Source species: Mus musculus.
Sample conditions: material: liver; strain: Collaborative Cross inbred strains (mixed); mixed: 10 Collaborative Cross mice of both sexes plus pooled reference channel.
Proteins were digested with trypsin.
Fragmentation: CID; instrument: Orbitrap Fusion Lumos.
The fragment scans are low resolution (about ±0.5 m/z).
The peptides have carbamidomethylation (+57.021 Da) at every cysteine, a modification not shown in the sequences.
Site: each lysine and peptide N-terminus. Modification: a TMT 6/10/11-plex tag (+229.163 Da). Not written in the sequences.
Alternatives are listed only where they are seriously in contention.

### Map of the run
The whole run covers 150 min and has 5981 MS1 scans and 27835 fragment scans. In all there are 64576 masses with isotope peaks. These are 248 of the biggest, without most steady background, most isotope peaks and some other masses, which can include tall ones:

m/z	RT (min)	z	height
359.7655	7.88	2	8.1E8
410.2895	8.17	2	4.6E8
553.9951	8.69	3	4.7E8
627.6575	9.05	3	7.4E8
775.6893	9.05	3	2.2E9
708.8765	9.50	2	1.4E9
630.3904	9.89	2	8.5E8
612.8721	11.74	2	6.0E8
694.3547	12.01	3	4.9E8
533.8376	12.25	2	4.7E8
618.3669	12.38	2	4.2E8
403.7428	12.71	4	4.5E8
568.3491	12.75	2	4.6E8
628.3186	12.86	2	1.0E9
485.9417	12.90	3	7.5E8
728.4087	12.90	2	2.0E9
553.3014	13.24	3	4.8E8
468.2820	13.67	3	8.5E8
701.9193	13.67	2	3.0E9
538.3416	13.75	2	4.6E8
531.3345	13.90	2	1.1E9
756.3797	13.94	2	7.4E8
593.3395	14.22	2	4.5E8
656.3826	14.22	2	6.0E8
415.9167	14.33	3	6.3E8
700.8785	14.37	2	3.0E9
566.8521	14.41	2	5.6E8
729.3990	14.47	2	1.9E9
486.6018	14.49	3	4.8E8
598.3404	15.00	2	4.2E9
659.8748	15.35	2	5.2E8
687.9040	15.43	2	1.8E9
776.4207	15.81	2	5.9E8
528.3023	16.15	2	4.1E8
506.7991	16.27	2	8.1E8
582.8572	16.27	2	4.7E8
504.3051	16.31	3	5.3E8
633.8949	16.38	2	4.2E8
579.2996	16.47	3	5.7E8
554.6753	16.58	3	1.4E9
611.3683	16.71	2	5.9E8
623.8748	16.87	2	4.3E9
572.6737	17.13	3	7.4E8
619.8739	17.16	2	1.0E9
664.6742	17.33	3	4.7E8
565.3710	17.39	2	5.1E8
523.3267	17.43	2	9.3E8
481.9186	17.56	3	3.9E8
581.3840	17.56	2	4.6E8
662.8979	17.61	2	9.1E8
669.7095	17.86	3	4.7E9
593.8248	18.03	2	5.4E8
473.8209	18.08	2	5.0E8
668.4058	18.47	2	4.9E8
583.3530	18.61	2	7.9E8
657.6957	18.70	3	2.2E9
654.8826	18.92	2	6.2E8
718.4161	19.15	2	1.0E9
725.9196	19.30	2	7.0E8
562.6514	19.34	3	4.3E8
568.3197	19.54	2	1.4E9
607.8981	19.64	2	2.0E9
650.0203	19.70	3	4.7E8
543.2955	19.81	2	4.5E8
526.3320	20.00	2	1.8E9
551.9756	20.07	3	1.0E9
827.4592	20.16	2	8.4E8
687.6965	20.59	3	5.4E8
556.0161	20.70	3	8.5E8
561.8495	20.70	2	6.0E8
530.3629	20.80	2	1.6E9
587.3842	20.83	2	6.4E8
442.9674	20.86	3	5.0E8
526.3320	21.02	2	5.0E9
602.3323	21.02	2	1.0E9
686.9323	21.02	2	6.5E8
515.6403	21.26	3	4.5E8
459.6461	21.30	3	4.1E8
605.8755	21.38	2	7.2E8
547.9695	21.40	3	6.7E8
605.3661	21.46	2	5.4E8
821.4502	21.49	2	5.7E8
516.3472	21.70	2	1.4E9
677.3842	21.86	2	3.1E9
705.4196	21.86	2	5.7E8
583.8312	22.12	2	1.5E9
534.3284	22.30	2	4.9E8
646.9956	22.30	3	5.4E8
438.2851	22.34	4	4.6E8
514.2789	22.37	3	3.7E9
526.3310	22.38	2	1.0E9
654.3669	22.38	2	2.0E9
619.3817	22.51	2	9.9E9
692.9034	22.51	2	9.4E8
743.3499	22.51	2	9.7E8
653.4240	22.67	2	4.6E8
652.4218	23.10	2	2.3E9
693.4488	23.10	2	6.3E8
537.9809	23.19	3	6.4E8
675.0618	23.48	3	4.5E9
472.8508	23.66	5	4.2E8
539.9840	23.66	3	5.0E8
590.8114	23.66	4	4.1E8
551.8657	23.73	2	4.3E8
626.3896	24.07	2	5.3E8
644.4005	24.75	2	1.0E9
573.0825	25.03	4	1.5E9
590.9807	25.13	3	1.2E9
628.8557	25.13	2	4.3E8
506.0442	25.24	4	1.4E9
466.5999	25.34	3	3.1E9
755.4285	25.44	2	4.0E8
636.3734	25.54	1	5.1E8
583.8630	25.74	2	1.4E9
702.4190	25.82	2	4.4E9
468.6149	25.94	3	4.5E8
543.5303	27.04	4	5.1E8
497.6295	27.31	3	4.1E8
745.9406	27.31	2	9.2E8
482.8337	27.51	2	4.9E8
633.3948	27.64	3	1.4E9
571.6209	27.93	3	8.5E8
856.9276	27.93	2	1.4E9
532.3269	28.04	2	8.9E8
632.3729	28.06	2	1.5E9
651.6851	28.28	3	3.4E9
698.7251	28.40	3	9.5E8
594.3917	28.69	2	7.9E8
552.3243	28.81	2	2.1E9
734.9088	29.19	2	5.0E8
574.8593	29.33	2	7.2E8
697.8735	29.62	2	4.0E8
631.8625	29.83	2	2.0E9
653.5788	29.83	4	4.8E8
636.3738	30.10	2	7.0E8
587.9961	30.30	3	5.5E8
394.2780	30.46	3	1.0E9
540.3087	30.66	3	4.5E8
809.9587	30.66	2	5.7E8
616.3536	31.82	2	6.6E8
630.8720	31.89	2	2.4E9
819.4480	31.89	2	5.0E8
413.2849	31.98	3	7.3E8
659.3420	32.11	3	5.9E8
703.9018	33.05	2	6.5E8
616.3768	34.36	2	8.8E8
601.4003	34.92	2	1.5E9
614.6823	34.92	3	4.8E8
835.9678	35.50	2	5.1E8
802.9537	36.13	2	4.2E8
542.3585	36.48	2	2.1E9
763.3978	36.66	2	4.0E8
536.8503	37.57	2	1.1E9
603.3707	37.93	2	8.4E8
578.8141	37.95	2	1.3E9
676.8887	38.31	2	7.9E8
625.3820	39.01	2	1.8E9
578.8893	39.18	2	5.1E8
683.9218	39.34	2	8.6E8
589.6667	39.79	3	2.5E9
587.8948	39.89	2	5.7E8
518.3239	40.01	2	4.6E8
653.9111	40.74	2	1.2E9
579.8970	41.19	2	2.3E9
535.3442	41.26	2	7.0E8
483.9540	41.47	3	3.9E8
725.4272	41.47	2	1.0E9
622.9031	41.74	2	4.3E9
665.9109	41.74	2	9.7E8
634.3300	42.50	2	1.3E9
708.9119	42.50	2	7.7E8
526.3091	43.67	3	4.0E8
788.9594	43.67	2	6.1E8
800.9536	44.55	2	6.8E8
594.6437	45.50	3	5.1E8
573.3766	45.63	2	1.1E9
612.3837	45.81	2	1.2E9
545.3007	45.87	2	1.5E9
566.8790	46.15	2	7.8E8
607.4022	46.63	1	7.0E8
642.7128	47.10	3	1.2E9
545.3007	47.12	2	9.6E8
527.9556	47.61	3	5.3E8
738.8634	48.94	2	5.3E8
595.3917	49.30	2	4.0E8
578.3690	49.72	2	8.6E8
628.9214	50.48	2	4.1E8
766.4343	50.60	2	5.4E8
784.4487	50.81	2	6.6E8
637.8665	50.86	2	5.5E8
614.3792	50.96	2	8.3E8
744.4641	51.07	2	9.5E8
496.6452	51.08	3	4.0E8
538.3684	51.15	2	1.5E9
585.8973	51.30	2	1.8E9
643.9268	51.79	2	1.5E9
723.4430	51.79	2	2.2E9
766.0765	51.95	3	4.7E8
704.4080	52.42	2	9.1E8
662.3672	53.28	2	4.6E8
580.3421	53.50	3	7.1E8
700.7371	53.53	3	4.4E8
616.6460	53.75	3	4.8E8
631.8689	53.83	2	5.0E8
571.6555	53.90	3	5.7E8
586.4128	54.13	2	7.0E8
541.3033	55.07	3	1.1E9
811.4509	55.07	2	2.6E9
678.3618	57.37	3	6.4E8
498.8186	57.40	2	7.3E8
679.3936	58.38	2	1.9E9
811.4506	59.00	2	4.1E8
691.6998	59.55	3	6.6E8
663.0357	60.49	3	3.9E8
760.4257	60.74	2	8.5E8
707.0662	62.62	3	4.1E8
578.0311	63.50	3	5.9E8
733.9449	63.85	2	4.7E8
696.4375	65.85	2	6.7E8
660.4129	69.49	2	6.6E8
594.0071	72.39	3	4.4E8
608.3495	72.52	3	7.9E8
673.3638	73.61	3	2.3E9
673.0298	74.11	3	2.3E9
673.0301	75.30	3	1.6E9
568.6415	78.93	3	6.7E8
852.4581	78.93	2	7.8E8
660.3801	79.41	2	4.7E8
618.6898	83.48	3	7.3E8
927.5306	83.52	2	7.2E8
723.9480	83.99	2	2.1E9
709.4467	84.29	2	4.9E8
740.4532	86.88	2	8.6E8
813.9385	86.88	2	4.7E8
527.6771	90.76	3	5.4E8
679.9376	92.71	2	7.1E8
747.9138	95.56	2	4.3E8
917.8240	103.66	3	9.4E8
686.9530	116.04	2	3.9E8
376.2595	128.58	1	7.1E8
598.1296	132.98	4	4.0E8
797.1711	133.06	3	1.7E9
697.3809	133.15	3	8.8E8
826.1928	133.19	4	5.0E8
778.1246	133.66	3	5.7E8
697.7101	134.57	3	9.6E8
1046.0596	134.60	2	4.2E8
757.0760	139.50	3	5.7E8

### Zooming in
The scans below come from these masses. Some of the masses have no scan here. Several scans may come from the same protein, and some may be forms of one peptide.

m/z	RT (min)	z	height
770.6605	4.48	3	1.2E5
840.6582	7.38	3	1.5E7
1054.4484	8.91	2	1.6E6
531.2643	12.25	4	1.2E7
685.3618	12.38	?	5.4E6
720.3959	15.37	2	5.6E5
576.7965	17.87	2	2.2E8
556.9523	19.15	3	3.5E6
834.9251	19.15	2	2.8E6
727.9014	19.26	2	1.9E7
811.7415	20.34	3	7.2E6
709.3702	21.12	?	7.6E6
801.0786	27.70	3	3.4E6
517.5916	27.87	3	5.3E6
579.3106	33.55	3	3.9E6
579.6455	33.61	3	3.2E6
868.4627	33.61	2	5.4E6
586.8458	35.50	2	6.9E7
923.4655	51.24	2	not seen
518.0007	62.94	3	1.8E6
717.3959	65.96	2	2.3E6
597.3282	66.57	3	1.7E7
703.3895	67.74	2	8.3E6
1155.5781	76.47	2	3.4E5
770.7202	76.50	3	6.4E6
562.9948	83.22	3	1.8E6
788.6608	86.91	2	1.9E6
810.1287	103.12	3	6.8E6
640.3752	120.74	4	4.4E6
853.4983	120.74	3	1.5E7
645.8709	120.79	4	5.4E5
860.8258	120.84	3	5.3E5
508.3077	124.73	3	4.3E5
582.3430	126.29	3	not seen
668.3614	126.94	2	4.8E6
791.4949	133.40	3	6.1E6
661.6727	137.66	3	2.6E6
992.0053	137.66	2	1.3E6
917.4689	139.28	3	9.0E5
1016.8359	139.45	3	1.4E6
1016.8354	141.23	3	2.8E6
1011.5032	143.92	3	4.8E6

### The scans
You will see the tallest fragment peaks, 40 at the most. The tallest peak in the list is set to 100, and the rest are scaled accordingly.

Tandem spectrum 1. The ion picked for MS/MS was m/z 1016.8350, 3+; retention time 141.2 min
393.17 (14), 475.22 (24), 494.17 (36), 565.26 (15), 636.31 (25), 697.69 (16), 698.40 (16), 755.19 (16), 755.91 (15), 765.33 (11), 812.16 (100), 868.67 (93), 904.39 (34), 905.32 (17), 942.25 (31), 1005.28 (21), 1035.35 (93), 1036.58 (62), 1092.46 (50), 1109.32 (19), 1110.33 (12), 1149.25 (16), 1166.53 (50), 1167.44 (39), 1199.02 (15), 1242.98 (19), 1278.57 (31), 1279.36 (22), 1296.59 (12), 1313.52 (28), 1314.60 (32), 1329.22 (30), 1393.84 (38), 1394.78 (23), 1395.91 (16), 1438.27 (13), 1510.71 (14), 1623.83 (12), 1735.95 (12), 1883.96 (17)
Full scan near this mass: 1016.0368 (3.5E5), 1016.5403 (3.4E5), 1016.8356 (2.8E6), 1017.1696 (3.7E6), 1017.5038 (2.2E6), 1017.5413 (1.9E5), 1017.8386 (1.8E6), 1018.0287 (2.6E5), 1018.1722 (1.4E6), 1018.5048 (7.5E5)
Explained peaks:
393.17 → y3
494.17 → y4
565.26 → y5
636.31 → y6
697.69 → b10++
755.19 → b11++
765.33 → y7
812.16 → b12++
868.67 → b13++
904.39 → b6
905.32 → b6 iso1
942.25 → b14++
1035.35 → b7
1092.46 → b17++ or y10-NH3
1109.32 → y10
1110.33 → y10 iso1
1166.53 → y11
1167.44 → y11 iso1
1242.98 → b20++
1278.57 → b21++
1296.59 → y12-NH3
1313.52 → y12
1735.95 → b13
Candidates, best first:
  EALM[+15.9949]DVMPYVDILFGNETEAATFAR, 85%

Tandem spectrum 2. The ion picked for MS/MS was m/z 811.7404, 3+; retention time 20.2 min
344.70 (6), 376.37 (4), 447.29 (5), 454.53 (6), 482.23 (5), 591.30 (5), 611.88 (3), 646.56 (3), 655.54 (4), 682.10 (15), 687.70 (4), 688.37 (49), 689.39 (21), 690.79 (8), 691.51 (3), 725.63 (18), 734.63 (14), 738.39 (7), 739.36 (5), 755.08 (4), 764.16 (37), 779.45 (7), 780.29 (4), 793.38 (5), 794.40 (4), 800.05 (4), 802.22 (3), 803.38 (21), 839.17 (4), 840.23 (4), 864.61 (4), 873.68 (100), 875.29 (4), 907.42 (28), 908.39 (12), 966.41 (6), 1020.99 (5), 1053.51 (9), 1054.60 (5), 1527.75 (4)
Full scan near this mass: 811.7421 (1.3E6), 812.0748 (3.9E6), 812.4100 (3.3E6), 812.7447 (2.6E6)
Explained peaks:
344.70 → y5++
376.37 → y1
447.29 → y2
482.23 → b2
591.30 → y4
611.88 → b8++
655.54 → b9++
682.10 → b10-H2O++ or b10-NH3++
688.37 → y5
689.39 → y5 iso1
690.79 → b10++
725.63 → b11-H2O++ or b11-NH3++
734.63 → b11++
764.16 → y12++
779.45 → b5
780.29 → b5 iso1
803.38 → y6
873.68 → b13++
907.42 → b6
908.39 → b6 iso1
966.41 → y7
1053.51 → y8
1054.60 → y8 iso1
Candidates, best first:
  HDPSLQPW[+31.9898]SASYDPGSAK, 85%

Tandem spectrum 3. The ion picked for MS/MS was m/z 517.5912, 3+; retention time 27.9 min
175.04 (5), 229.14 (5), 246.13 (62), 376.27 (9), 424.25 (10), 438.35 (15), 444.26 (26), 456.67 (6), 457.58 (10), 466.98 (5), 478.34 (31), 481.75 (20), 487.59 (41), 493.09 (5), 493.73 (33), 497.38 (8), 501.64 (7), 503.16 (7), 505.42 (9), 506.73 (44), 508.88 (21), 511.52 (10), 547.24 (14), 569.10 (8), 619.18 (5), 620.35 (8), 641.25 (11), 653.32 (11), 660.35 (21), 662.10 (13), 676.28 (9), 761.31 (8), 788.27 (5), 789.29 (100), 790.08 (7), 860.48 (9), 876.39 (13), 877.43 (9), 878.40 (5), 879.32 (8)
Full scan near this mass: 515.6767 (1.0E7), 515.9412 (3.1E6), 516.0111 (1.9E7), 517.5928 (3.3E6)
Explained peaks: no assignments
Candidates, best first: unknown

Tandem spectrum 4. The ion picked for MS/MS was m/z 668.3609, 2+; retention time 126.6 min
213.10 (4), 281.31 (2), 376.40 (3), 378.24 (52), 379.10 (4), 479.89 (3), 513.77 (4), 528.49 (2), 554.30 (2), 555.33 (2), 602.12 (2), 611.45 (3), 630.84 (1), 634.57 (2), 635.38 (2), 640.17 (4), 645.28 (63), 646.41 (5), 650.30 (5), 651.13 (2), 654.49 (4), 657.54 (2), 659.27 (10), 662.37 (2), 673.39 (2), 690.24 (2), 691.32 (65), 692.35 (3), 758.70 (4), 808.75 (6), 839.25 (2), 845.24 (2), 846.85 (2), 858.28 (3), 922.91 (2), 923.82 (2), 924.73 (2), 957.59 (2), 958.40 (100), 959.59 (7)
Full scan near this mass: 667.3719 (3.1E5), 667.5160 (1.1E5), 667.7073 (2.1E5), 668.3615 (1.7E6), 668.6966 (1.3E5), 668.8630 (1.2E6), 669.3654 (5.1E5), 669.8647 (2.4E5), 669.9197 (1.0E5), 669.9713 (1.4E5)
Explained peaks:
281.31 → y2
378.24 → y3
379.10 → y3 iso1
645.28 → y6
646.41 → y6 iso1
659.27 → precursor-H2O++
691.32 → b4
692.35 → b4 iso1
958.40 → b7
959.59 → b7 iso1
Candidates, best first:
  NFSLPGLPDF, 98%

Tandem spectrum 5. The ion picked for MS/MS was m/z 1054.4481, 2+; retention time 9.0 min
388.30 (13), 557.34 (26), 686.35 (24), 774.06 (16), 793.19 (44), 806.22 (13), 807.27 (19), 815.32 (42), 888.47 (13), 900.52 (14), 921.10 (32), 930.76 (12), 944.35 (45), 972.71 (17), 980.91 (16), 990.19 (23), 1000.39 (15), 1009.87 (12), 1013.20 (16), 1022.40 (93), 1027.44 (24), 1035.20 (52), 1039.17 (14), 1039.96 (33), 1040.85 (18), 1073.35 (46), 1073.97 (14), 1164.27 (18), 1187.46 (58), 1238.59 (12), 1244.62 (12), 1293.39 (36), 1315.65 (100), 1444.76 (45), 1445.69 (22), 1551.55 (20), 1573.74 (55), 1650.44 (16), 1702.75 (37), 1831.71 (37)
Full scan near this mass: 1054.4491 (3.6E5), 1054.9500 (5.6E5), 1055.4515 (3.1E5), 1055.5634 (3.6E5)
Explained peaks:
793.19 → y6
815.32 → b5
900.52 → a6
1293.39 → y10
1315.65 → b9
1444.76 → b10
1445.69 → b10 iso1
1573.74 → b11
1702.75 → b12
1831.71 → b13
Candidates, best first:
  QNDLDIEEEEEEEEE, 75%

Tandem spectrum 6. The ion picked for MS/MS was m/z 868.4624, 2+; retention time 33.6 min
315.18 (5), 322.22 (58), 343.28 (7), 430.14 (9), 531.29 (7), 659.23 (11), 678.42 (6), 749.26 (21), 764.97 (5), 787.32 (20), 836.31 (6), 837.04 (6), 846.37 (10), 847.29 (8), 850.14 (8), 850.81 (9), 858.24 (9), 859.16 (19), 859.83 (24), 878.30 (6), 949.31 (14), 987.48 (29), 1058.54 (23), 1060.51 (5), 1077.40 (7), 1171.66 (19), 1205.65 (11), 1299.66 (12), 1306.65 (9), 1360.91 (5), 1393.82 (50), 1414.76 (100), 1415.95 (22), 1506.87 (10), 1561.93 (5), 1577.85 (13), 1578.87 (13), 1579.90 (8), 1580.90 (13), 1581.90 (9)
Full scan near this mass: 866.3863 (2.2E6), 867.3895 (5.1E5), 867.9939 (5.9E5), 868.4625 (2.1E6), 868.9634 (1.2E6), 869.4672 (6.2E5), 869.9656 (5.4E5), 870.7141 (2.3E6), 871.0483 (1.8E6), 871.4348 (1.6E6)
Explained peaks:
315.18 → a1
322.22 → y2
343.28 → b1
430.14 → b2
531.29 → b3
659.23 → b4
678.42 → y5
749.26 → y6
787.32 → b5
858.24 → b6
878.30 → y7
949.31 → y8
987.48 → b7
1058.54 → b8
1060.51 → y9-NH3
1077.40 → y9
1171.66 → b9
1205.65 → y10
1299.66 → b10
1306.65 → y11
1393.82 → y12
1414.76 → b11
1415.95 → b11 iso1
1561.93 → b12
Candidates, best first:
  ISTQQAEALQDFR, 99%

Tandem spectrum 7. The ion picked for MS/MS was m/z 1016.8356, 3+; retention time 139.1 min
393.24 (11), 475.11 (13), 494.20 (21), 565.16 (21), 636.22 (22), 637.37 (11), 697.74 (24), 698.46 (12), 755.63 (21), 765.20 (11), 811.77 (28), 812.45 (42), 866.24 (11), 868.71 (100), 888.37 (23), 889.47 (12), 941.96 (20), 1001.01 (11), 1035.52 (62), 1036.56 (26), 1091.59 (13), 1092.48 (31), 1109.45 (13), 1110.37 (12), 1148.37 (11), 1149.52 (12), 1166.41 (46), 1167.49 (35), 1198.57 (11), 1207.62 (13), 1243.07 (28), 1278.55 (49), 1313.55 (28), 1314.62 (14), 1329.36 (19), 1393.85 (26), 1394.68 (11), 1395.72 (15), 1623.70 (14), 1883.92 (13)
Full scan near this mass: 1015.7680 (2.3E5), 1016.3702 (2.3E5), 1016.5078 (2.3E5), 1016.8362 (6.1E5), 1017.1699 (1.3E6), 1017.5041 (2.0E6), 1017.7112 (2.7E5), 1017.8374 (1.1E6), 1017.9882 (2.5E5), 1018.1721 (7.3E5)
The same precursor as scan 1, but 2 min earlier. A modification may sit on another residue here, which would move the fragments between the two sites. The peaks in common include that scan's y3, y4, y5, y6, y7, y10, y11 and y12.
Explained peaks:
393.24 → y3
494.20 → y4
565.16 → y5
636.22 → y6
637.37 → y6 iso1
697.74 → b10++
765.20 → y7
811.77 → b12++
866.24 → y8
868.71 → b13++
888.37 → b6
889.47 → b6 iso1
941.96 → b14++
1035.52 → b7
1036.56 → b7 iso1
1092.48 → b17++
1109.45 → y10
1148.37 → y11-H2O
1149.52 → y11-NH3
1166.41 → y11
1167.49 → y11 iso1
1243.07 → b20++
1278.55 → b21++
1313.55 → y12
1314.62 → y12 iso1
Candidates, best first:
  EALMDVM[+15.9949]PYVDILFGNETEAATFAR, 75%
  EALM[+15.9949]DVMPYVDILFGNETEAATFAR, 20%

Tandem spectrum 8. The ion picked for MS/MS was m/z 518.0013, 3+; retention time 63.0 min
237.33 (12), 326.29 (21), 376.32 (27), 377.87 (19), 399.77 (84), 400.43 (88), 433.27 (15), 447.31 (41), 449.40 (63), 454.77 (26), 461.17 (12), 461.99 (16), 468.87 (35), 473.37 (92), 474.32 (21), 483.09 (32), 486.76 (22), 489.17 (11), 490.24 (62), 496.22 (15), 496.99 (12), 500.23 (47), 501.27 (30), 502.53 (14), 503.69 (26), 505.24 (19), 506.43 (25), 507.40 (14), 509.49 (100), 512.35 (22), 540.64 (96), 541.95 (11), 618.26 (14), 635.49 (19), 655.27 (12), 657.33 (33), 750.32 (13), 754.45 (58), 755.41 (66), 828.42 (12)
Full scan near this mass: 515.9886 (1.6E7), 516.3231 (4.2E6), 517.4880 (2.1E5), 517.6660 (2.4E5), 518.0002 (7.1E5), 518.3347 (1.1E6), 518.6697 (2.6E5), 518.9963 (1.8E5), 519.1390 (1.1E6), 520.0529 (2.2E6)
Explained peaks:
237.33 → y2++
376.32 → y1
377.87 → b6++
399.77 → y5++
449.40 → y6++
473.37 → y2
474.32 → y2 iso1
512.35 → precursor-H2O+++
540.64 → b9++
655.27 → b5
754.45 → b6
Candidates, best first:
  AAIGLVPEVPK, 98%

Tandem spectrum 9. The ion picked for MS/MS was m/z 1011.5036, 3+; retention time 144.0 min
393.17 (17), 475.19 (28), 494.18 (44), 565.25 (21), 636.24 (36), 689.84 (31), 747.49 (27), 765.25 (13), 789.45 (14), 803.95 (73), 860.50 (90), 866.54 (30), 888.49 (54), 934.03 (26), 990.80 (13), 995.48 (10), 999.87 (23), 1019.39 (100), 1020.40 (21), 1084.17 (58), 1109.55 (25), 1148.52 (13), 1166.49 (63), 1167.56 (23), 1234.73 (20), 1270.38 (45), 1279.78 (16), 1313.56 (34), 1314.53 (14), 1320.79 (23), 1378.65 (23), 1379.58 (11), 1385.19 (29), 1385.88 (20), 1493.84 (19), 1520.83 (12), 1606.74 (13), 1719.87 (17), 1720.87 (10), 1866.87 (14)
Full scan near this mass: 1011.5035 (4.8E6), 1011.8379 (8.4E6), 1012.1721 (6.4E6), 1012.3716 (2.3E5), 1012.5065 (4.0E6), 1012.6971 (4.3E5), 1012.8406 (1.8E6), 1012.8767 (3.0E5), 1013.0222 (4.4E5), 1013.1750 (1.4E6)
Compared with scan 1, this peptide measures about 15.99 Da lighter. The peaks in common include that scan's y3, y4, y5, y6, y7, y10, y11 and y12. Moved by the same mass, divided by the ion's charge: scan 1's b6 to 888.49, b10++ to 689.84, b12++ to 803.95, b13 to 1719.87, b13++ to 860.50.
Explained peaks:
393.17 → y3
494.18 → y4
565.25 → y5
636.24 → y6
689.84 → b10++
747.49 → b11++ or y7-H2O
765.25 → y7
789.45 → b5
803.95 → b12++
860.50 → b13++
866.54 → y8
888.49 → b6
934.03 → b14++
995.48 → y9
1019.39 → b7 or b16++
1084.17 → b17++
1109.55 → y10
1148.52 → y11-H2O
1166.49 → y11
1167.56 → y11 iso1
1234.73 → b20++
1270.38 → b21++
1279.78 → b9
1313.56 → y12
1314.53 → y12 iso1
1320.79 → b22++
1378.65 → b10
1379.58 → b10 iso1
1385.19 → b23-H2O++
1493.84 → b11
1606.74 → b12
1719.87 → b13
1720.87 → b13 iso1
1866.87 → b14
Candidates, best first:
  EALMDVMPYVDILFGNETEAATFAR, 99%

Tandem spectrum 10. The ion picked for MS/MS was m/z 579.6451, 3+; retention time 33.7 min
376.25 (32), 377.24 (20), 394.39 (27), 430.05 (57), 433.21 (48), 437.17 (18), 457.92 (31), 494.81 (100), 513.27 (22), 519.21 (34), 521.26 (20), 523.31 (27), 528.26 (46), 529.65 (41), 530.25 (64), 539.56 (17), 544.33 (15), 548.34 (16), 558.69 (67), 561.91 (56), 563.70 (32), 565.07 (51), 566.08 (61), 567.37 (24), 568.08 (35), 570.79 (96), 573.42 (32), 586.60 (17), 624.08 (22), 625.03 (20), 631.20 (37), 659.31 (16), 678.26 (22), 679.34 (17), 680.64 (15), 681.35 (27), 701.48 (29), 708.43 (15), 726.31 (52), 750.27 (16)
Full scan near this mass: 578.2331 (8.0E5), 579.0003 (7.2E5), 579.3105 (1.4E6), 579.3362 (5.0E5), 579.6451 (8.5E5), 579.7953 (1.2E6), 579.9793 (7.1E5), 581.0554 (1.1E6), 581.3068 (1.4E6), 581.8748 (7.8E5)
Explained peaks:
430.05 → b2 or b6++
437.17 → y3
529.65 → b8++
539.56 → y9++
565.07 → y4
573.42 → precursor-H2O+++
659.31 → b4
678.26 → y5
Candidates, best first:
  ISTQQAEALQDFR isolated at M+1, 45%
  DHGPNSLQPEGK, 5%

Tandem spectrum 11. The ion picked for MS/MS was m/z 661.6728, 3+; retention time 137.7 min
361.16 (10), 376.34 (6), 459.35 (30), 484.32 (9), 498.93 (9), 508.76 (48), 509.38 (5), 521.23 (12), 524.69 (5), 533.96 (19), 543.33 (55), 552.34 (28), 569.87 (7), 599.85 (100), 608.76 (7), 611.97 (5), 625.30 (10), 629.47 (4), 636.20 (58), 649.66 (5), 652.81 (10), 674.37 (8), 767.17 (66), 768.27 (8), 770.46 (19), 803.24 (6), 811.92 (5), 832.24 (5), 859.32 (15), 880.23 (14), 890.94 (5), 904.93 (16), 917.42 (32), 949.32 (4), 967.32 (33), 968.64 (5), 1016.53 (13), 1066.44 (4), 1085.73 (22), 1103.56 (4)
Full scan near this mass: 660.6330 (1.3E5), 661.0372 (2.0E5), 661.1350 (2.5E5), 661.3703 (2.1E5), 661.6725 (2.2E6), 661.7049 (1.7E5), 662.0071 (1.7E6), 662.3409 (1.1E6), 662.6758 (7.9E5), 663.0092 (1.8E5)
Explained peaks:
361.16 → y2
459.35 → b7++
484.32 → y7++
508.76 → b8++
521.23 → y3
524.69 → y8-H2O++
533.96 → y8++
543.33 → b3
552.34 → b9++
599.85 → b10-H2O++
608.76 → b10++
636.20 → y4
674.37 → b11++
767.17 → y5
768.27 → y5 iso1
770.46 → b6
880.23 → y6
904.93 → b14++
917.42 → b7
949.32 → y7-H2O
967.32 → y7
1016.53 → b8
1066.44 → y8
1103.56 → b9
Candidates, best first:
  IEALGGFVSLMDCWR, 99%

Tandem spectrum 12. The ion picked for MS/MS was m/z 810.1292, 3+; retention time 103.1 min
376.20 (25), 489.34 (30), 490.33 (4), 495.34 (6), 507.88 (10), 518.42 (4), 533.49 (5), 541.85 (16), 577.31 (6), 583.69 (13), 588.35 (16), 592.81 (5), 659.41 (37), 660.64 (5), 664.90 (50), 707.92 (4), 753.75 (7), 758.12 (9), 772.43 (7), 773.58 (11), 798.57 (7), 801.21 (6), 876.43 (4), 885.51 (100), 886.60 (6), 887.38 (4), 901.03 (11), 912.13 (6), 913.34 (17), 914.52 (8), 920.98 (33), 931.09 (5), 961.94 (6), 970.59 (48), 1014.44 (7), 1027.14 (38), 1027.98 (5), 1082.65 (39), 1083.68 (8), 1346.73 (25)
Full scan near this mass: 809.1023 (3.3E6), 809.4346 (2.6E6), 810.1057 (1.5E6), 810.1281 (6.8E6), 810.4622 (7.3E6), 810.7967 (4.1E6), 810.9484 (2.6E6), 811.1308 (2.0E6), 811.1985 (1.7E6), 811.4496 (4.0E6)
Explained peaks:
376.20 → y1
489.34 → y2
490.33 → y2 iso1
507.88 → b7++
541.85 → y8++
577.31 → y9++
588.35 → y3
659.41 → y4
664.90 → b10-H2O++
707.92 → y11++
758.12 → y12++
772.43 → y5
876.43 → b14-H2O++
885.51 → b14++
912.13 → b15-H2O++
913.34 → b6
914.52 → b6 iso1
920.98 → b15++
970.59 → b16++
1014.44 → b7
1027.14 → b17++
1082.65 → y8
1083.68 → y8 iso1
1346.73 → b10
Candidates, best first:
  PQDLMVTCTAPVNIAVIK, 99%

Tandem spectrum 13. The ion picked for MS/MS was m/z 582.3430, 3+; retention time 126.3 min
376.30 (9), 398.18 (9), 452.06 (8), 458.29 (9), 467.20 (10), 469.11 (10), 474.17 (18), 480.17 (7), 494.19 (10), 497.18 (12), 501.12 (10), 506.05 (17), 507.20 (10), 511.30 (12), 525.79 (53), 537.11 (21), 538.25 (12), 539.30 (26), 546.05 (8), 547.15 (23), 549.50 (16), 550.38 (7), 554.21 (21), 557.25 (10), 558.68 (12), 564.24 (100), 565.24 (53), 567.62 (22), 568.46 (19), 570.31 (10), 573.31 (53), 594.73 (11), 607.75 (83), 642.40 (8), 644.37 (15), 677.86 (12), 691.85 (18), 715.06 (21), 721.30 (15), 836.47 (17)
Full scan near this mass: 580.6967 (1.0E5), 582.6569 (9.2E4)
Explained peaks:
458.29 → y4
539.30 → y5-H2O
557.25 → y5
564.24 → a3
644.37 → b9++
715.06 → y12++
721.30 → b4
Candidates, best first:
  SFQEILQIVSPVR, 50%

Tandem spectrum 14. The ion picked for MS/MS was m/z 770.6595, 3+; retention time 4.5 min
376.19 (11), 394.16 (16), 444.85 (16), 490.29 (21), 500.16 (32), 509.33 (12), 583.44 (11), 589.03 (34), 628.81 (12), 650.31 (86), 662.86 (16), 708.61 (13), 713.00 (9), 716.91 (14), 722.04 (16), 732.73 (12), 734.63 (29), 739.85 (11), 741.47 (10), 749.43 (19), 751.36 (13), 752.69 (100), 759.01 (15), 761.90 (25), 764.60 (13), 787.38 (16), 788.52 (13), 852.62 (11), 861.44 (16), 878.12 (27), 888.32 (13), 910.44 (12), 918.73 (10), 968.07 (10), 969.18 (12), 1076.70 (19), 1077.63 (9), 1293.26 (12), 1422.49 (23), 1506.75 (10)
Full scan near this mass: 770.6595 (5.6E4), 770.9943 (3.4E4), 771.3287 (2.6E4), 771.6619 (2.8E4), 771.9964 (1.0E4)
Explained peaks:
376.19 → y1
394.16 → y4++
444.85 → y5++
490.29 → y2
509.33 → y6++
650.31 → y3
716.91 → y10++
749.43 → b4
764.60 → precursor-H2O+++
787.38 → y4
861.44 → y12++
878.12 → b5
888.32 → y5
918.73 → y13++
968.07 → b14++
1293.26 → b9
1422.49 → b10
Candidates, best first:
  EDDCENGEDETHCNK, 99%

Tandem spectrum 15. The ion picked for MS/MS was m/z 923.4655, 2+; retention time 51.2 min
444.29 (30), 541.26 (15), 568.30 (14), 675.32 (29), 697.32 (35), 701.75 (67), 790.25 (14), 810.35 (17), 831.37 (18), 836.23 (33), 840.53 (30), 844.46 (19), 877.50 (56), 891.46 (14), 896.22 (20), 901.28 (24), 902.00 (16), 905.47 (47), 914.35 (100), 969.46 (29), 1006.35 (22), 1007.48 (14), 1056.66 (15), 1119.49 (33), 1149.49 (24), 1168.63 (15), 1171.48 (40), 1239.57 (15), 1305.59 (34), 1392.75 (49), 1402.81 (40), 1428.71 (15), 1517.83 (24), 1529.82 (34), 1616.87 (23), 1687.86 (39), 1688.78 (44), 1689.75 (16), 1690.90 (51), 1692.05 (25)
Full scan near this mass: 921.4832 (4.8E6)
Explained peaks:
541.26 → b3
697.32 → y11++
790.25 → y6
840.53 → b5
877.50 → y7
914.35 → precursor-H2O++
969.46 → b6
1006.35 → y8
1007.48 → y8 iso1
1056.66 → b7
1119.49 → y9
1305.59 → y10
1392.75 → y11
1428.71 → b10
1529.82 → y12
Candidates, best first:
  SHSWLESCIVGWR, 99%

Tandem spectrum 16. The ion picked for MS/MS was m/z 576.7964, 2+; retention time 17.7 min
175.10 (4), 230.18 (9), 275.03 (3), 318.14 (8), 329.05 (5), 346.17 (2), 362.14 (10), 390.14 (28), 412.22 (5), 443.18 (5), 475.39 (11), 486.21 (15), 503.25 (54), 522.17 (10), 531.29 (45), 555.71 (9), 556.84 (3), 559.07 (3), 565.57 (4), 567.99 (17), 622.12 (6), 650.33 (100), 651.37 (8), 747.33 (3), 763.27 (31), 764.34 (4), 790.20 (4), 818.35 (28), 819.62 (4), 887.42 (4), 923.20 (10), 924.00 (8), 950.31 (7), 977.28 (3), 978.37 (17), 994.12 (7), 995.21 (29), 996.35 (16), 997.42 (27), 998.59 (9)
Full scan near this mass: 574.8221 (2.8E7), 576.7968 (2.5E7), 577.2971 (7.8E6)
Explained peaks:
175.10 → y1
318.14 → y2-NH3
362.14 → a1
390.14 → b1
475.39 → a2
486.21 → y4-NH3 or b2-NH3
503.25 → y4 or b2
567.99 → precursor-H2O++
622.12 → a3
650.33 → y5 or b3
747.33 → b4
763.27 → y6
764.34 → y6 iso1
818.35 → b5
978.37 → b6
Candidates, best first:
  CLFPACR, 99%

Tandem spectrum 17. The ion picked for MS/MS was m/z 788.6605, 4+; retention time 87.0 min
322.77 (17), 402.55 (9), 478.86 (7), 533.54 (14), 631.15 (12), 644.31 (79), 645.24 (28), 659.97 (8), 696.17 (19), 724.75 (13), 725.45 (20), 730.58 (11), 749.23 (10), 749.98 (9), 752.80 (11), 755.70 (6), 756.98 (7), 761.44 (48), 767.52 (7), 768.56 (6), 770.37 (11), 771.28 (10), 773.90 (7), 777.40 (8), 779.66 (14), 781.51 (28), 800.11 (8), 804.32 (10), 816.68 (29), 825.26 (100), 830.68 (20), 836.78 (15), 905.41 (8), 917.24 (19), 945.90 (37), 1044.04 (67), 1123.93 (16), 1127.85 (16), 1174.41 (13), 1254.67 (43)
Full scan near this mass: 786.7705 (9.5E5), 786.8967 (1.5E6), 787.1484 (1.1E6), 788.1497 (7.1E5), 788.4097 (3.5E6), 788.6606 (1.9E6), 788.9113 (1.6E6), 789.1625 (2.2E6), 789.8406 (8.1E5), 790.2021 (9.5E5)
Explained peaks:
322.77 → y4++
533.54 → y7++
644.31 → y4
645.24 → y4 iso1
659.97 → y10++
724.75 → b7++
730.58 → b2-NH3
781.51 → b8++
804.32 → y5
825.26 → b9++
905.41 → y6
917.24 → b11++
945.90 → b12++
1044.04 → b14++
1123.93 → b15++
1174.41 → b16++
Candidates, best first:
  KCEWLCLLSPSGPVCTCPNGK isolated at M+1, 90%

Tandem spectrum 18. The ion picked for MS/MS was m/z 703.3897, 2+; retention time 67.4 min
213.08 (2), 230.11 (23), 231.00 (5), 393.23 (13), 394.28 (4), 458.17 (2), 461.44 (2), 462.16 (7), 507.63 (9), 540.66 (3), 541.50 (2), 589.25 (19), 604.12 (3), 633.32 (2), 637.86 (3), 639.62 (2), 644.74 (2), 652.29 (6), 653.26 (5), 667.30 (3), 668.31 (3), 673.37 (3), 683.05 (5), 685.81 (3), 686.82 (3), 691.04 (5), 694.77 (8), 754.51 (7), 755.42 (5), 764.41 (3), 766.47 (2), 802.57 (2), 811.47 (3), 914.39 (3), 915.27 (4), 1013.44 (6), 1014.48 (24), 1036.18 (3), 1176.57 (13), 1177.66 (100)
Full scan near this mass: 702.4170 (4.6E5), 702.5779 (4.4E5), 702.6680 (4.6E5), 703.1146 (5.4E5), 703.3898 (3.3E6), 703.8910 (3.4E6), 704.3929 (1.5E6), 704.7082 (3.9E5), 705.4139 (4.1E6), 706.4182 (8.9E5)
Explained peaks:
213.08 → y2-NH3
230.11 → y2
393.23 → y3
394.28 → y3 iso1
652.29 → y5
754.51 → b5
914.39 → b6
1176.57 → b8
Candidates, best first:
  QVLALCVYPN, 75%

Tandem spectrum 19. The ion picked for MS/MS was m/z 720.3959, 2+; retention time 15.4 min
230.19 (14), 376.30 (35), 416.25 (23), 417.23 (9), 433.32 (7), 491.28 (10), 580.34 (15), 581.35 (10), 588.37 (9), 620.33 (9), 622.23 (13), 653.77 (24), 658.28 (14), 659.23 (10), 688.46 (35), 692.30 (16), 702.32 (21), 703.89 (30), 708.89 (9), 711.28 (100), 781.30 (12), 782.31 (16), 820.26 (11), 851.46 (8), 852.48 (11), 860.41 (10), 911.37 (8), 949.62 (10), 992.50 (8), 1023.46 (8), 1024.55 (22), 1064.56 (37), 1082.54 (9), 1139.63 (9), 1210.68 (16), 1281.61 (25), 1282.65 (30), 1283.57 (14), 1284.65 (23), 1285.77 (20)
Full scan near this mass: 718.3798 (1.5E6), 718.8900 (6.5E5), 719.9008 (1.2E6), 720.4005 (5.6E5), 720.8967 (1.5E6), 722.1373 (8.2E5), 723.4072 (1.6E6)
Explained peaks:
376.30 → y1
491.28 → y2
620.33 → y3
622.23 → b4
702.32 → y4-NH3
711.28 → precursor-H2O++
820.26 → b6
949.62 → b7
992.50 → y7
1064.56 → b8
Candidates, best first:
  SMSSVVEDK, 70%

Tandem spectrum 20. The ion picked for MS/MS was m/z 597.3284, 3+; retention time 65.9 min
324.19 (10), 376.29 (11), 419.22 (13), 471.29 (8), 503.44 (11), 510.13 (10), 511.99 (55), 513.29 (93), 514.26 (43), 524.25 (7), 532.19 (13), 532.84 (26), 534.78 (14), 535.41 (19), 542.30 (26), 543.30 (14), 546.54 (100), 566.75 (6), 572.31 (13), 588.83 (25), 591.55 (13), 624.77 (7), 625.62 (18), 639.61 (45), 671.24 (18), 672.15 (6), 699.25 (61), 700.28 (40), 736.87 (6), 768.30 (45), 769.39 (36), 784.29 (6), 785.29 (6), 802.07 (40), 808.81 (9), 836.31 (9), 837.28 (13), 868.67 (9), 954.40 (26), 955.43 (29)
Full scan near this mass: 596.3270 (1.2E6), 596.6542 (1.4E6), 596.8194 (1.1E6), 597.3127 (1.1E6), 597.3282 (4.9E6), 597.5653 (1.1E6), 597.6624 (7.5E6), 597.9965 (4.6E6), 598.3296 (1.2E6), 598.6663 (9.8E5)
Explained peaks:
419.22 → y6++
471.29 → b2
511.99 → y7++
513.29 → y4
524.25 → b3-H2O
542.30 → b3
546.54 → b7++
591.55 → precursor-H2O+++
624.77 → y9++
639.61 → b8++
699.25 → y5
768.30 → b5
808.81 → b11++
836.31 → y6
954.40 → b6
Candidates, best first:
  QIAPEWHWPQLR, 99%

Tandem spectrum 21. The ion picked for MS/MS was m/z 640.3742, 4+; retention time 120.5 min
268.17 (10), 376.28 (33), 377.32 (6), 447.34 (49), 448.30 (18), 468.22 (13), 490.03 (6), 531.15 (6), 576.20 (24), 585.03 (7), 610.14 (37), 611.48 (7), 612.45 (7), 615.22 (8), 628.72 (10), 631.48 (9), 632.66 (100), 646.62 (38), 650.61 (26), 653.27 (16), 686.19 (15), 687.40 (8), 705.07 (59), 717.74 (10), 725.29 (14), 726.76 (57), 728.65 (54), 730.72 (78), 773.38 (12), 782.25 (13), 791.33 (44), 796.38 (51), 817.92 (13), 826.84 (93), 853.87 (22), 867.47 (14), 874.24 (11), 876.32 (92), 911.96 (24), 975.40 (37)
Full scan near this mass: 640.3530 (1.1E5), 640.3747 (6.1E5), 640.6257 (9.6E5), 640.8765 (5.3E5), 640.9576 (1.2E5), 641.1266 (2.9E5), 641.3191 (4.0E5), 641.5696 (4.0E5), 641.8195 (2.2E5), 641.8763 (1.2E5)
Explained peaks:
376.28 → y1
377.32 → y1 iso1
447.34 → y2
448.30 → y2 iso1
576.20 → b8++
610.14 → y3
632.66 → b9++
705.07 → y10++
725.29 → y4
730.72 → b11++
796.38 → b12++
817.92 → y12++
853.87 → b13++
975.40 → b15++
Candidates, best first:
  RPILQSLLLPVMDQDYAK, 99%

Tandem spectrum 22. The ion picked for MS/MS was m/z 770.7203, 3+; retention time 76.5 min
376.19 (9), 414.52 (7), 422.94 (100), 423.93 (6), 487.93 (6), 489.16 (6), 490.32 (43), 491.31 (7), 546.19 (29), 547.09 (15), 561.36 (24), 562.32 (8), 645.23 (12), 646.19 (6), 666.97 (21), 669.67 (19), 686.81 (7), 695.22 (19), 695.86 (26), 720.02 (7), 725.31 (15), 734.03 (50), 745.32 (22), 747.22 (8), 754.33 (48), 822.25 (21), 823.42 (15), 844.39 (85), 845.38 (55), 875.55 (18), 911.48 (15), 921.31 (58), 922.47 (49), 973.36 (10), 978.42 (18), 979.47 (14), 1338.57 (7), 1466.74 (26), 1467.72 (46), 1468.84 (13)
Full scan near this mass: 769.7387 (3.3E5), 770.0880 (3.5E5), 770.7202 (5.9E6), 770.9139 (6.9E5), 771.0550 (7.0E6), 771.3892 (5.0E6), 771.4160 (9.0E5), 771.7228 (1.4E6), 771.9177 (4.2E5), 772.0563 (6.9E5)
Explained peaks:
376.19 → y1
422.94 → y5++
490.32 → y2
491.31 → y2 iso1
561.36 → y3
562.32 → y3 iso1
666.97 → y9++
669.67 → b10++
695.22 → y10++
725.31 → b11-H2O++ or b11-NH3++
734.03 → b11++
745.32 → y11++
747.22 → y4
822.25 → b5
844.39 → y5
845.38 → y5 iso1
875.55 → b13++
921.31 → b6
973.36 → y6
978.42 → b7
979.47 → b7 iso1
1466.74 → b11
Candidates, best first:
  DENSFVGPDFEPWANK, 99%

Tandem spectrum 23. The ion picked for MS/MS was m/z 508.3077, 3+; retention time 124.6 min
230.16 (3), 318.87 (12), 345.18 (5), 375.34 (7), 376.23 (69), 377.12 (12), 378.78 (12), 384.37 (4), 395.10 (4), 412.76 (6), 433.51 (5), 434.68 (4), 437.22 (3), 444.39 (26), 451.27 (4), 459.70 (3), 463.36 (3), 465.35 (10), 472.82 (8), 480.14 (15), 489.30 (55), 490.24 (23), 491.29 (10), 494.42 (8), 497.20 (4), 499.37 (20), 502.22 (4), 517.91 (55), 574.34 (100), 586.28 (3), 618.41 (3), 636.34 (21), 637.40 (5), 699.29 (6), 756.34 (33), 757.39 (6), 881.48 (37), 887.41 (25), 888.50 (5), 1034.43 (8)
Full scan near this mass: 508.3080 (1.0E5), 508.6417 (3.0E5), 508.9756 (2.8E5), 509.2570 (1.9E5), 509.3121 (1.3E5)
Explained peaks:
318.87 → y3++
376.23 → y1
377.12 → y1 iso1
378.78 → b6++
384.37 → y4++
412.76 → y5++
444.39 → b7++
489.30 → y2
490.24 → y2 iso1
502.22 → precursor-H2O+++
517.91 → b8++
574.34 → b9++
586.28 → b4
618.41 → y3-H2O
636.34 → y3
637.40 → y3 iso1
699.29 → b5
756.34 → b6
757.39 → b6 iso1
887.41 → b7
888.50 → b7 iso1
1034.43 → b8
Candidates, best first:
  ADGLLGMFLK, 99%

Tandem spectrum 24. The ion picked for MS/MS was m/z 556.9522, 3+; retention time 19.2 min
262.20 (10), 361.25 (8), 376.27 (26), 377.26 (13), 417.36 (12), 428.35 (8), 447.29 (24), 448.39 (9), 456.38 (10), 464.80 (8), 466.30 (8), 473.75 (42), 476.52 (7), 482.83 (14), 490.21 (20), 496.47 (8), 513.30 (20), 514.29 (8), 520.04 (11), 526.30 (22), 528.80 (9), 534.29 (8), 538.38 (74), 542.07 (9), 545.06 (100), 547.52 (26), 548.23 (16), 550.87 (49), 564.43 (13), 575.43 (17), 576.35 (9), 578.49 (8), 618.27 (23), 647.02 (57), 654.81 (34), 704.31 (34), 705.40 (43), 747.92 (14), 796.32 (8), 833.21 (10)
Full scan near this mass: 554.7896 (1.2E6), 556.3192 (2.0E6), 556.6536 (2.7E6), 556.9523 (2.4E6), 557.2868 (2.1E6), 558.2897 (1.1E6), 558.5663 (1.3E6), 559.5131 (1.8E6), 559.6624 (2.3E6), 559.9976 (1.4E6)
Explained peaks:
262.20 → y2
361.25 → y3
417.36 → b6-H2O++
473.75 → b7-H2O++
482.83 → b7++
490.21 → y4
526.30 → b8++
564.43 → b3
618.27 → y5
654.81 → b10++
704.31 → b11++
705.40 → y6
747.92 → b12++
Candidates, best first:
  CSSLSSLSQEVSR, 99%

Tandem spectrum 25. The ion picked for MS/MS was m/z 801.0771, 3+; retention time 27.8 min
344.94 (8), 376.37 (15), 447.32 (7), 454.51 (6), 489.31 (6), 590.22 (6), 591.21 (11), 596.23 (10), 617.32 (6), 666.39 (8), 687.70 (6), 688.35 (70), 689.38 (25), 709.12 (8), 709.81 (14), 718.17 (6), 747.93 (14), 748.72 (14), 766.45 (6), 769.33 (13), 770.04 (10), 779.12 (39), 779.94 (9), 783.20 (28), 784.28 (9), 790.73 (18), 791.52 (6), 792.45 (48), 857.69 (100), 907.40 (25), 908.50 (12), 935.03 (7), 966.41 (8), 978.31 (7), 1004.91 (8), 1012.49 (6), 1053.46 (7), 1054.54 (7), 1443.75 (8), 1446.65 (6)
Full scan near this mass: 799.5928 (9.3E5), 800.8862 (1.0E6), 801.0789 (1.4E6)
Compared with scan 2, the neutral mass is about 31.99 Da lighter. Shared peaks include scan 2's b6, y1, y2, y4, y5, y5++, y7 and y8. Moved by the same mass, divided by the ion's charge: that scan's b8++ to 596.23, b11++ to 718.17, b13++ to 857.69, y12++ to 747.93.
Explained peaks:
344.94 → y5++
376.37 → y1
447.32 → y2
454.51 → b6++
591.21 → y4
596.23 → b8++
688.35 → y5
689.38 → y5 iso1
709.81 → b11-NH3++ or b11-H2O++
718.17 → b11++
747.93 → y12++
779.12 → b5
779.94 → b5 iso1
790.73 → b12-H2O++
857.69 → b13++
907.40 → b6
908.50 → b6 iso1
966.41 → y7
978.31 → b16++
1053.46 → y8
Candidates, best first:
  HDPSLQPWSASYDPGSAK, 99%

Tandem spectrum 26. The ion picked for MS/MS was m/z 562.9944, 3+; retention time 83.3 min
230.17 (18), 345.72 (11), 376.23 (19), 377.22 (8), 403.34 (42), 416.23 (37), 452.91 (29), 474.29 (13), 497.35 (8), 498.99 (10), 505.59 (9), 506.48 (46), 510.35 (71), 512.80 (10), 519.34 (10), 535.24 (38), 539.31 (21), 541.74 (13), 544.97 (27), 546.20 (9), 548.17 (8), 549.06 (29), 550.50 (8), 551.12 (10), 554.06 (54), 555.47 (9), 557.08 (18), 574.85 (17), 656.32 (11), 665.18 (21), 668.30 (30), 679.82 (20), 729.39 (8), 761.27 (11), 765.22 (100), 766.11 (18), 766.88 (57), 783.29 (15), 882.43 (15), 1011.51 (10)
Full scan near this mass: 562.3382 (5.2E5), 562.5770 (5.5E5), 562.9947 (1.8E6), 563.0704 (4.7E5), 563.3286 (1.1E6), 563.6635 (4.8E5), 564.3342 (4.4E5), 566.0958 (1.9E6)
Explained peaks:
376.23 → y1
403.34 → y4++
510.35 → y6++ or b7++
539.31 → y2
555.47 → b3
557.08 → precursor-H2O+++
574.85 → b8++
656.32 → b9++
668.30 → y3
679.82 → y9++
882.43 → b6
Candidates, best first:
  VLLLVDDEYK and a sodium ion in place of a proton (+21.982 Da), position not fixed by the fragments, 90%

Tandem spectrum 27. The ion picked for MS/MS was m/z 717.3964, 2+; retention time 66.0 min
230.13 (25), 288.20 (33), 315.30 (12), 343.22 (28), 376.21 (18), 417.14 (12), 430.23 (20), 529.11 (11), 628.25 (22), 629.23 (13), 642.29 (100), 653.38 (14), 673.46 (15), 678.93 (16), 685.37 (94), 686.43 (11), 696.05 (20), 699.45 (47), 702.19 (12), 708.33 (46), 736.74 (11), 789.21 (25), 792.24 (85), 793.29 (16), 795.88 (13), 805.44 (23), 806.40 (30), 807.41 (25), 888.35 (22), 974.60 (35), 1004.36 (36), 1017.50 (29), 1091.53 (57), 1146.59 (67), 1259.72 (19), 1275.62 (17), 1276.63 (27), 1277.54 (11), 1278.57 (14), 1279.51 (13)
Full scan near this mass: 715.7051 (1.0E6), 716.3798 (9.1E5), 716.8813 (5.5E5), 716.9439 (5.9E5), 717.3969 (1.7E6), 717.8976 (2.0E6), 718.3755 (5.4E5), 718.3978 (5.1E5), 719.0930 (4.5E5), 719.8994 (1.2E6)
Explained peaks:
288.20 → y2
315.30 → a1
343.22 → b1
417.14 → y3
430.23 → b2
628.25 → y5-NH3
642.29 → b4
708.33 → precursor-H2O++
792.24 → y6
793.29 → y6 iso1
888.35 → b6
1004.36 → y8
1017.50 → b7
1091.53 → y9
1146.59 → b8
1259.72 → b9
Candidates, best first:
  LSPDFVEELR, 99%

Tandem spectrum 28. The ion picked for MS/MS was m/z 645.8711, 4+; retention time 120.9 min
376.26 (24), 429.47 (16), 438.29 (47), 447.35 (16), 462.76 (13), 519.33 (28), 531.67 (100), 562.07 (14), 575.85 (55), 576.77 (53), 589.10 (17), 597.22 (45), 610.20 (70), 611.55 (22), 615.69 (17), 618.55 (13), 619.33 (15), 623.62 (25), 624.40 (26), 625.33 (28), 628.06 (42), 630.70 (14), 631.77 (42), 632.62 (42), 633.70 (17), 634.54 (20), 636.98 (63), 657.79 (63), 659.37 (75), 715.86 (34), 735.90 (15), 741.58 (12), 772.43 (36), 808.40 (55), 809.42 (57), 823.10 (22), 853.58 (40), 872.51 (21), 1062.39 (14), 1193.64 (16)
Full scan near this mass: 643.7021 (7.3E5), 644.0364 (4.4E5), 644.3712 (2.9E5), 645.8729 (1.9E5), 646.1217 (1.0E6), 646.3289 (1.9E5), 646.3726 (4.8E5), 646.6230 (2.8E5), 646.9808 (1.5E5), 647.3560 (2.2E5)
Compared with scan 21, this peptide measures about 21.99 Da heavier. The peaks in common include that scan's b8++, b13++, y1, y2 and y3. Moved by the same mass, divided by the ion's charge: scan 21's y10++ to 715.86.
Explained peaks:
376.26 → y1
438.29 → y5++
447.35 → y2
462.76 → b6++
519.33 → b7++
575.85 → b8++
610.20 → y3
623.62 → b9-H2O++
659.37 → y9++
715.86 → y10++
772.43 → y11++
853.58 → b13++
872.51 → y13++
Candidates, best first:
  RPILQSLLLPVMDQDYAK + a sodium ion in place of a proton (+21.982 Da) (site open), 90%

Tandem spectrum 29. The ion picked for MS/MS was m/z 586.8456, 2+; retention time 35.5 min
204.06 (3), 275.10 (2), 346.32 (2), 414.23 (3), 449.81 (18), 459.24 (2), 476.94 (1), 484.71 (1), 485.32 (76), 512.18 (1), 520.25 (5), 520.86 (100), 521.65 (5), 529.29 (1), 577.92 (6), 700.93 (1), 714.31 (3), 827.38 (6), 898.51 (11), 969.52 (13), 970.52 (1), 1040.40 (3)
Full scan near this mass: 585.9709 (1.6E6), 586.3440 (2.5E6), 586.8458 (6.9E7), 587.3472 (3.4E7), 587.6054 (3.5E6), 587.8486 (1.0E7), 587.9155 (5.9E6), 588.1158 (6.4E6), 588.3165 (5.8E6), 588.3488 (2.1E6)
Explained peaks:
204.06 → y2
275.10 → y3
346.32 → y4
459.24 → y5
529.29 → b3
577.92 → precursor-H2O++
714.31 → b5
827.38 → b6
898.51 → b7
969.52 → b8
970.52 → b8 iso1
Candidates, best first:
  SLVANLAAAN, 90%

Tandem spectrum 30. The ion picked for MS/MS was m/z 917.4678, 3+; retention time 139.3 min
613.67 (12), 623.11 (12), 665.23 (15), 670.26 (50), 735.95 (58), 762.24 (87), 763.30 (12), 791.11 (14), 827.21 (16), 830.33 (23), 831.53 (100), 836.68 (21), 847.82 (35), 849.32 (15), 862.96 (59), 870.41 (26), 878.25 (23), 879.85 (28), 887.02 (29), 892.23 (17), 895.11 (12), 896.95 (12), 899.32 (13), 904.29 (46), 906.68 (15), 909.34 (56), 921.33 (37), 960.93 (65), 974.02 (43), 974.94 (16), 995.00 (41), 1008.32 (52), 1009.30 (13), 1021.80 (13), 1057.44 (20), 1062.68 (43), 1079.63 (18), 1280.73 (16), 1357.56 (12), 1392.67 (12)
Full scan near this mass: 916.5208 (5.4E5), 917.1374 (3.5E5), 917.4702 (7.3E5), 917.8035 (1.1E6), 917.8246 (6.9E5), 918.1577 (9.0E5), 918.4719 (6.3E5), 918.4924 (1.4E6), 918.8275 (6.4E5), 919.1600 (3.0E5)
Explained peaks:
623.11 → b3
665.23 → y7
735.95 → b10++
762.24 → y8
763.30 → y8 iso1
836.68 → b12++
862.96 → b13-H2O++
892.23 → y9-NH3
909.34 → y9
921.33 → b14++
995.00 → b15++
1008.32 → y10
1009.30 → y10 iso1
1079.63 → y11
1280.73 → y13
1357.56 → b9
Candidates, best first:
  ETYYELESLINSAVFPGLQGGPH, 90%

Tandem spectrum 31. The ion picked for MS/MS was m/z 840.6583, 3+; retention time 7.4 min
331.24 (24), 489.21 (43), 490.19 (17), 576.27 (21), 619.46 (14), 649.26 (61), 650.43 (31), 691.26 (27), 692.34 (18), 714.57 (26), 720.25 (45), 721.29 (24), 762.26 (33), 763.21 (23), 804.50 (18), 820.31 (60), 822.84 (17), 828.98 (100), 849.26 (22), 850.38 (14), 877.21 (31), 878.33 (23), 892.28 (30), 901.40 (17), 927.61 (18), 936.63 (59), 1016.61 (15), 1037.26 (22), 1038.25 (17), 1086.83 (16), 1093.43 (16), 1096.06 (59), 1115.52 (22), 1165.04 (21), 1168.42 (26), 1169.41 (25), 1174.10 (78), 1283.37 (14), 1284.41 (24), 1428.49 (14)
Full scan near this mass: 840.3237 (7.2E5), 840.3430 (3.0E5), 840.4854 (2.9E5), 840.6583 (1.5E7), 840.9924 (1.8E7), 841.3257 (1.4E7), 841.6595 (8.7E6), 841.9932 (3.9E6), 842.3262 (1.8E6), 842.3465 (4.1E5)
Explained peaks:
331.24 → y3
489.21 → y5
490.19 → y5 iso1
576.27 → b3
619.46 → y12++
649.26 → y6
650.43 → y6 iso1
691.26 → b4
714.57 → b11++
720.25 → y7
721.29 → y7 iso1
762.26 → b5
849.26 → y8 or a6
877.21 → b6
878.33 → b6 iso1
892.28 → b14-H2O++ or b14-NH3++
936.63 → b15++
1016.61 → b16++
1037.26 → b7
1038.25 → b7 iso1
1086.83 → b18-H2O++ or b18-NH3++
1093.43 → y10
1168.42 → b8
1283.37 → b9
Candidates, best first:
  CDADADCMDGSDEEACGTGVR, 99%

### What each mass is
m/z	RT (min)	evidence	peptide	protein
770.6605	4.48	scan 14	EDDCENGEDETHCNK	Lrp1
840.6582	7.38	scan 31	CDADADCMDGSDEEACGTGVR	Lrp1
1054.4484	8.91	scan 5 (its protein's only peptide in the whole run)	QNDLDIEEEEEEEEE (uncertain)	Ep400, if the peptide is right (rests on one peptide)
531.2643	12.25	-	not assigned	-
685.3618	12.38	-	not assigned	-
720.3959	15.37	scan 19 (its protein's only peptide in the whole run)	SMSSVVEDK (uncertain)	Krit1, if the peptide is right (rests on one peptide)
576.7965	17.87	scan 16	CLFPACR	Ca3
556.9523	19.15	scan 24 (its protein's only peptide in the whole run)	CSSLSSLSQEVSR	Sec16a (rests on one peptide)
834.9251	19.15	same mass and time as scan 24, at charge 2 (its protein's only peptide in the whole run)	CSSLSSLSQEVSR	Sec16a (rests on one peptide)
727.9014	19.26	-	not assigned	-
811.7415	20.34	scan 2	HDPSLQPW[+31.9898]SASYDPGSAK	Ca3
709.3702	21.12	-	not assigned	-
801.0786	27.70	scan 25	HDPSLQPWSASYDPGSAK	Ca3
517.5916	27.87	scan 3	not assigned	-
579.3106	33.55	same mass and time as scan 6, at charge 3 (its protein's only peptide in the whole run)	ISTQQAEALQDFR	Dis3l (rests on one peptide)
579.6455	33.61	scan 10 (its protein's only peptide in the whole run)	ISTQQAEALQDFR isolated at M+1 (only a guess)	Dis3l, if the peptide is right (rests on one peptide)
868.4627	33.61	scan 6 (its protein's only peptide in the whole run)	ISTQQAEALQDFR	Dis3l (rests on one peptide)
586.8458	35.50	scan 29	SLVANLAAAN	Adk
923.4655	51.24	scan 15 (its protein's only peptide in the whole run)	SHSWLESCIVGWR	Gmppb (rests on one peptide)
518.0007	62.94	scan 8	AAIGLVPEVPK	Vps35l
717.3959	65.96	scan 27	LSPDFVEELR	a variant or close relative of Scrib
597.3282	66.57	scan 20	QIAPEWHWPQLR	Mvd
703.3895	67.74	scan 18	QVLALCVYPN (uncertain)	Gpt, if the peptide is right
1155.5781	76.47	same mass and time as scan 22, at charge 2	DENSFVGPDFEPWANK	Vps35l
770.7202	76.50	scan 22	DENSFVGPDFEPWANK	Vps35l
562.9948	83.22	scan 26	VLLLVDDEYK + a sodium ion in place of a proton (+21.982 Da) (site open)	Emc1
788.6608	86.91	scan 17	KCEWLCLLSPSGPVCTCPNGK isolated at M+1	Lrp1
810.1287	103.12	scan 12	PQDLMVTCTAPVNIAVIK	Mvd
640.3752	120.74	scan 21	RPILQSLLLPVMDQDYAK	Emc1
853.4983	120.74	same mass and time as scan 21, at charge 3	RPILQSLLLPVMDQDYAK	Emc1
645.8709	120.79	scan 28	RPILQSLLLPVMDQDYAK with a sodium ion in place of a proton (+21.982 Da) (unlocalised)	Emc1
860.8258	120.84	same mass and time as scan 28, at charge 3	RPILQSLLLPVMDQDYAK, carrying a sodium ion in place of a proton (+21.982 Da) at an undetermined site	Emc1
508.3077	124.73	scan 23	ADGLLGMFLK	a variant or close relative of Emc1
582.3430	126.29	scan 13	SFQEILQIVSPVR (uncertain)	Mon2, if the peptide is right
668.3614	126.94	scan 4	NFSLPGLPDF	Shmt1
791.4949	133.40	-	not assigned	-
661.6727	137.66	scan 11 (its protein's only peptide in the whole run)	IEALGGFVSLMDCWR	Ppm1f (rests on one peptide)
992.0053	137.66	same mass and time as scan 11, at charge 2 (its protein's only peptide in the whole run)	IEALGGFVSLMDCWR	Ppm1f (rests on one peptide)
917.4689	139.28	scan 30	ETYYELESLINSAVFPGLQGGPH	Shmt1
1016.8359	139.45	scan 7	EALMDVM[+15.9949]PYVDILFGNETEAATFAR (site uncertain)	Adk
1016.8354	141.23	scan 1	EALM[+15.9949]DVMPYVDILFGNETEAATFAR	Adk
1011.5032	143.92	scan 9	EALMDVMPYVDILFGNETEAATFAR	Adk

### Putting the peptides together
- Scans 1, 7, 9 and 29: 2 peptides of Adenosine kinase (Adk, P55264). These scans cover residues 149-158 and 224-248 of its 361 residues.
- Scans 2, 16 and 25: 2 peptides of Carbonic anhydrase 3 (Ca3, P16015). These scans cover residues 40-57 and 182-188 of its 260 residues.
- Scans 4 and 30: 2 peptides of Serine hydroxymethyltransferase, cytosolic (Shmt1, P50431). These scans cover residues 277-299 and 469-478 of its 478 residues.
- Scans 8 and 22: 2 peptides of VPS35 endosomal protein-sorting factor-like (Vps35l, Q8BWQ6). These scans cover residues 105-120 and 747-757 of its 963 residues.
- Scans 12 and 20: 2 peptides of Diphosphomevalonate decarboxylase (Mvd, Q99JF5). These scans cover residues 6-23 and 186-197 of its 401 residues.
- Scans 14, 17 and 31: 3 peptides of Prolow-density lipoprotein receptor-related protein 1 (Lrp1, Q91ZX7). These scans cover residues 2719-2733, 3633-3653 and 4156-4176 of its 4545 residues.
- Scans 21, 23, 26 and 28: 3 peptides of ER membrane protein complex subunit 1 (Emc1, Q8C7X2) or of its close relatives.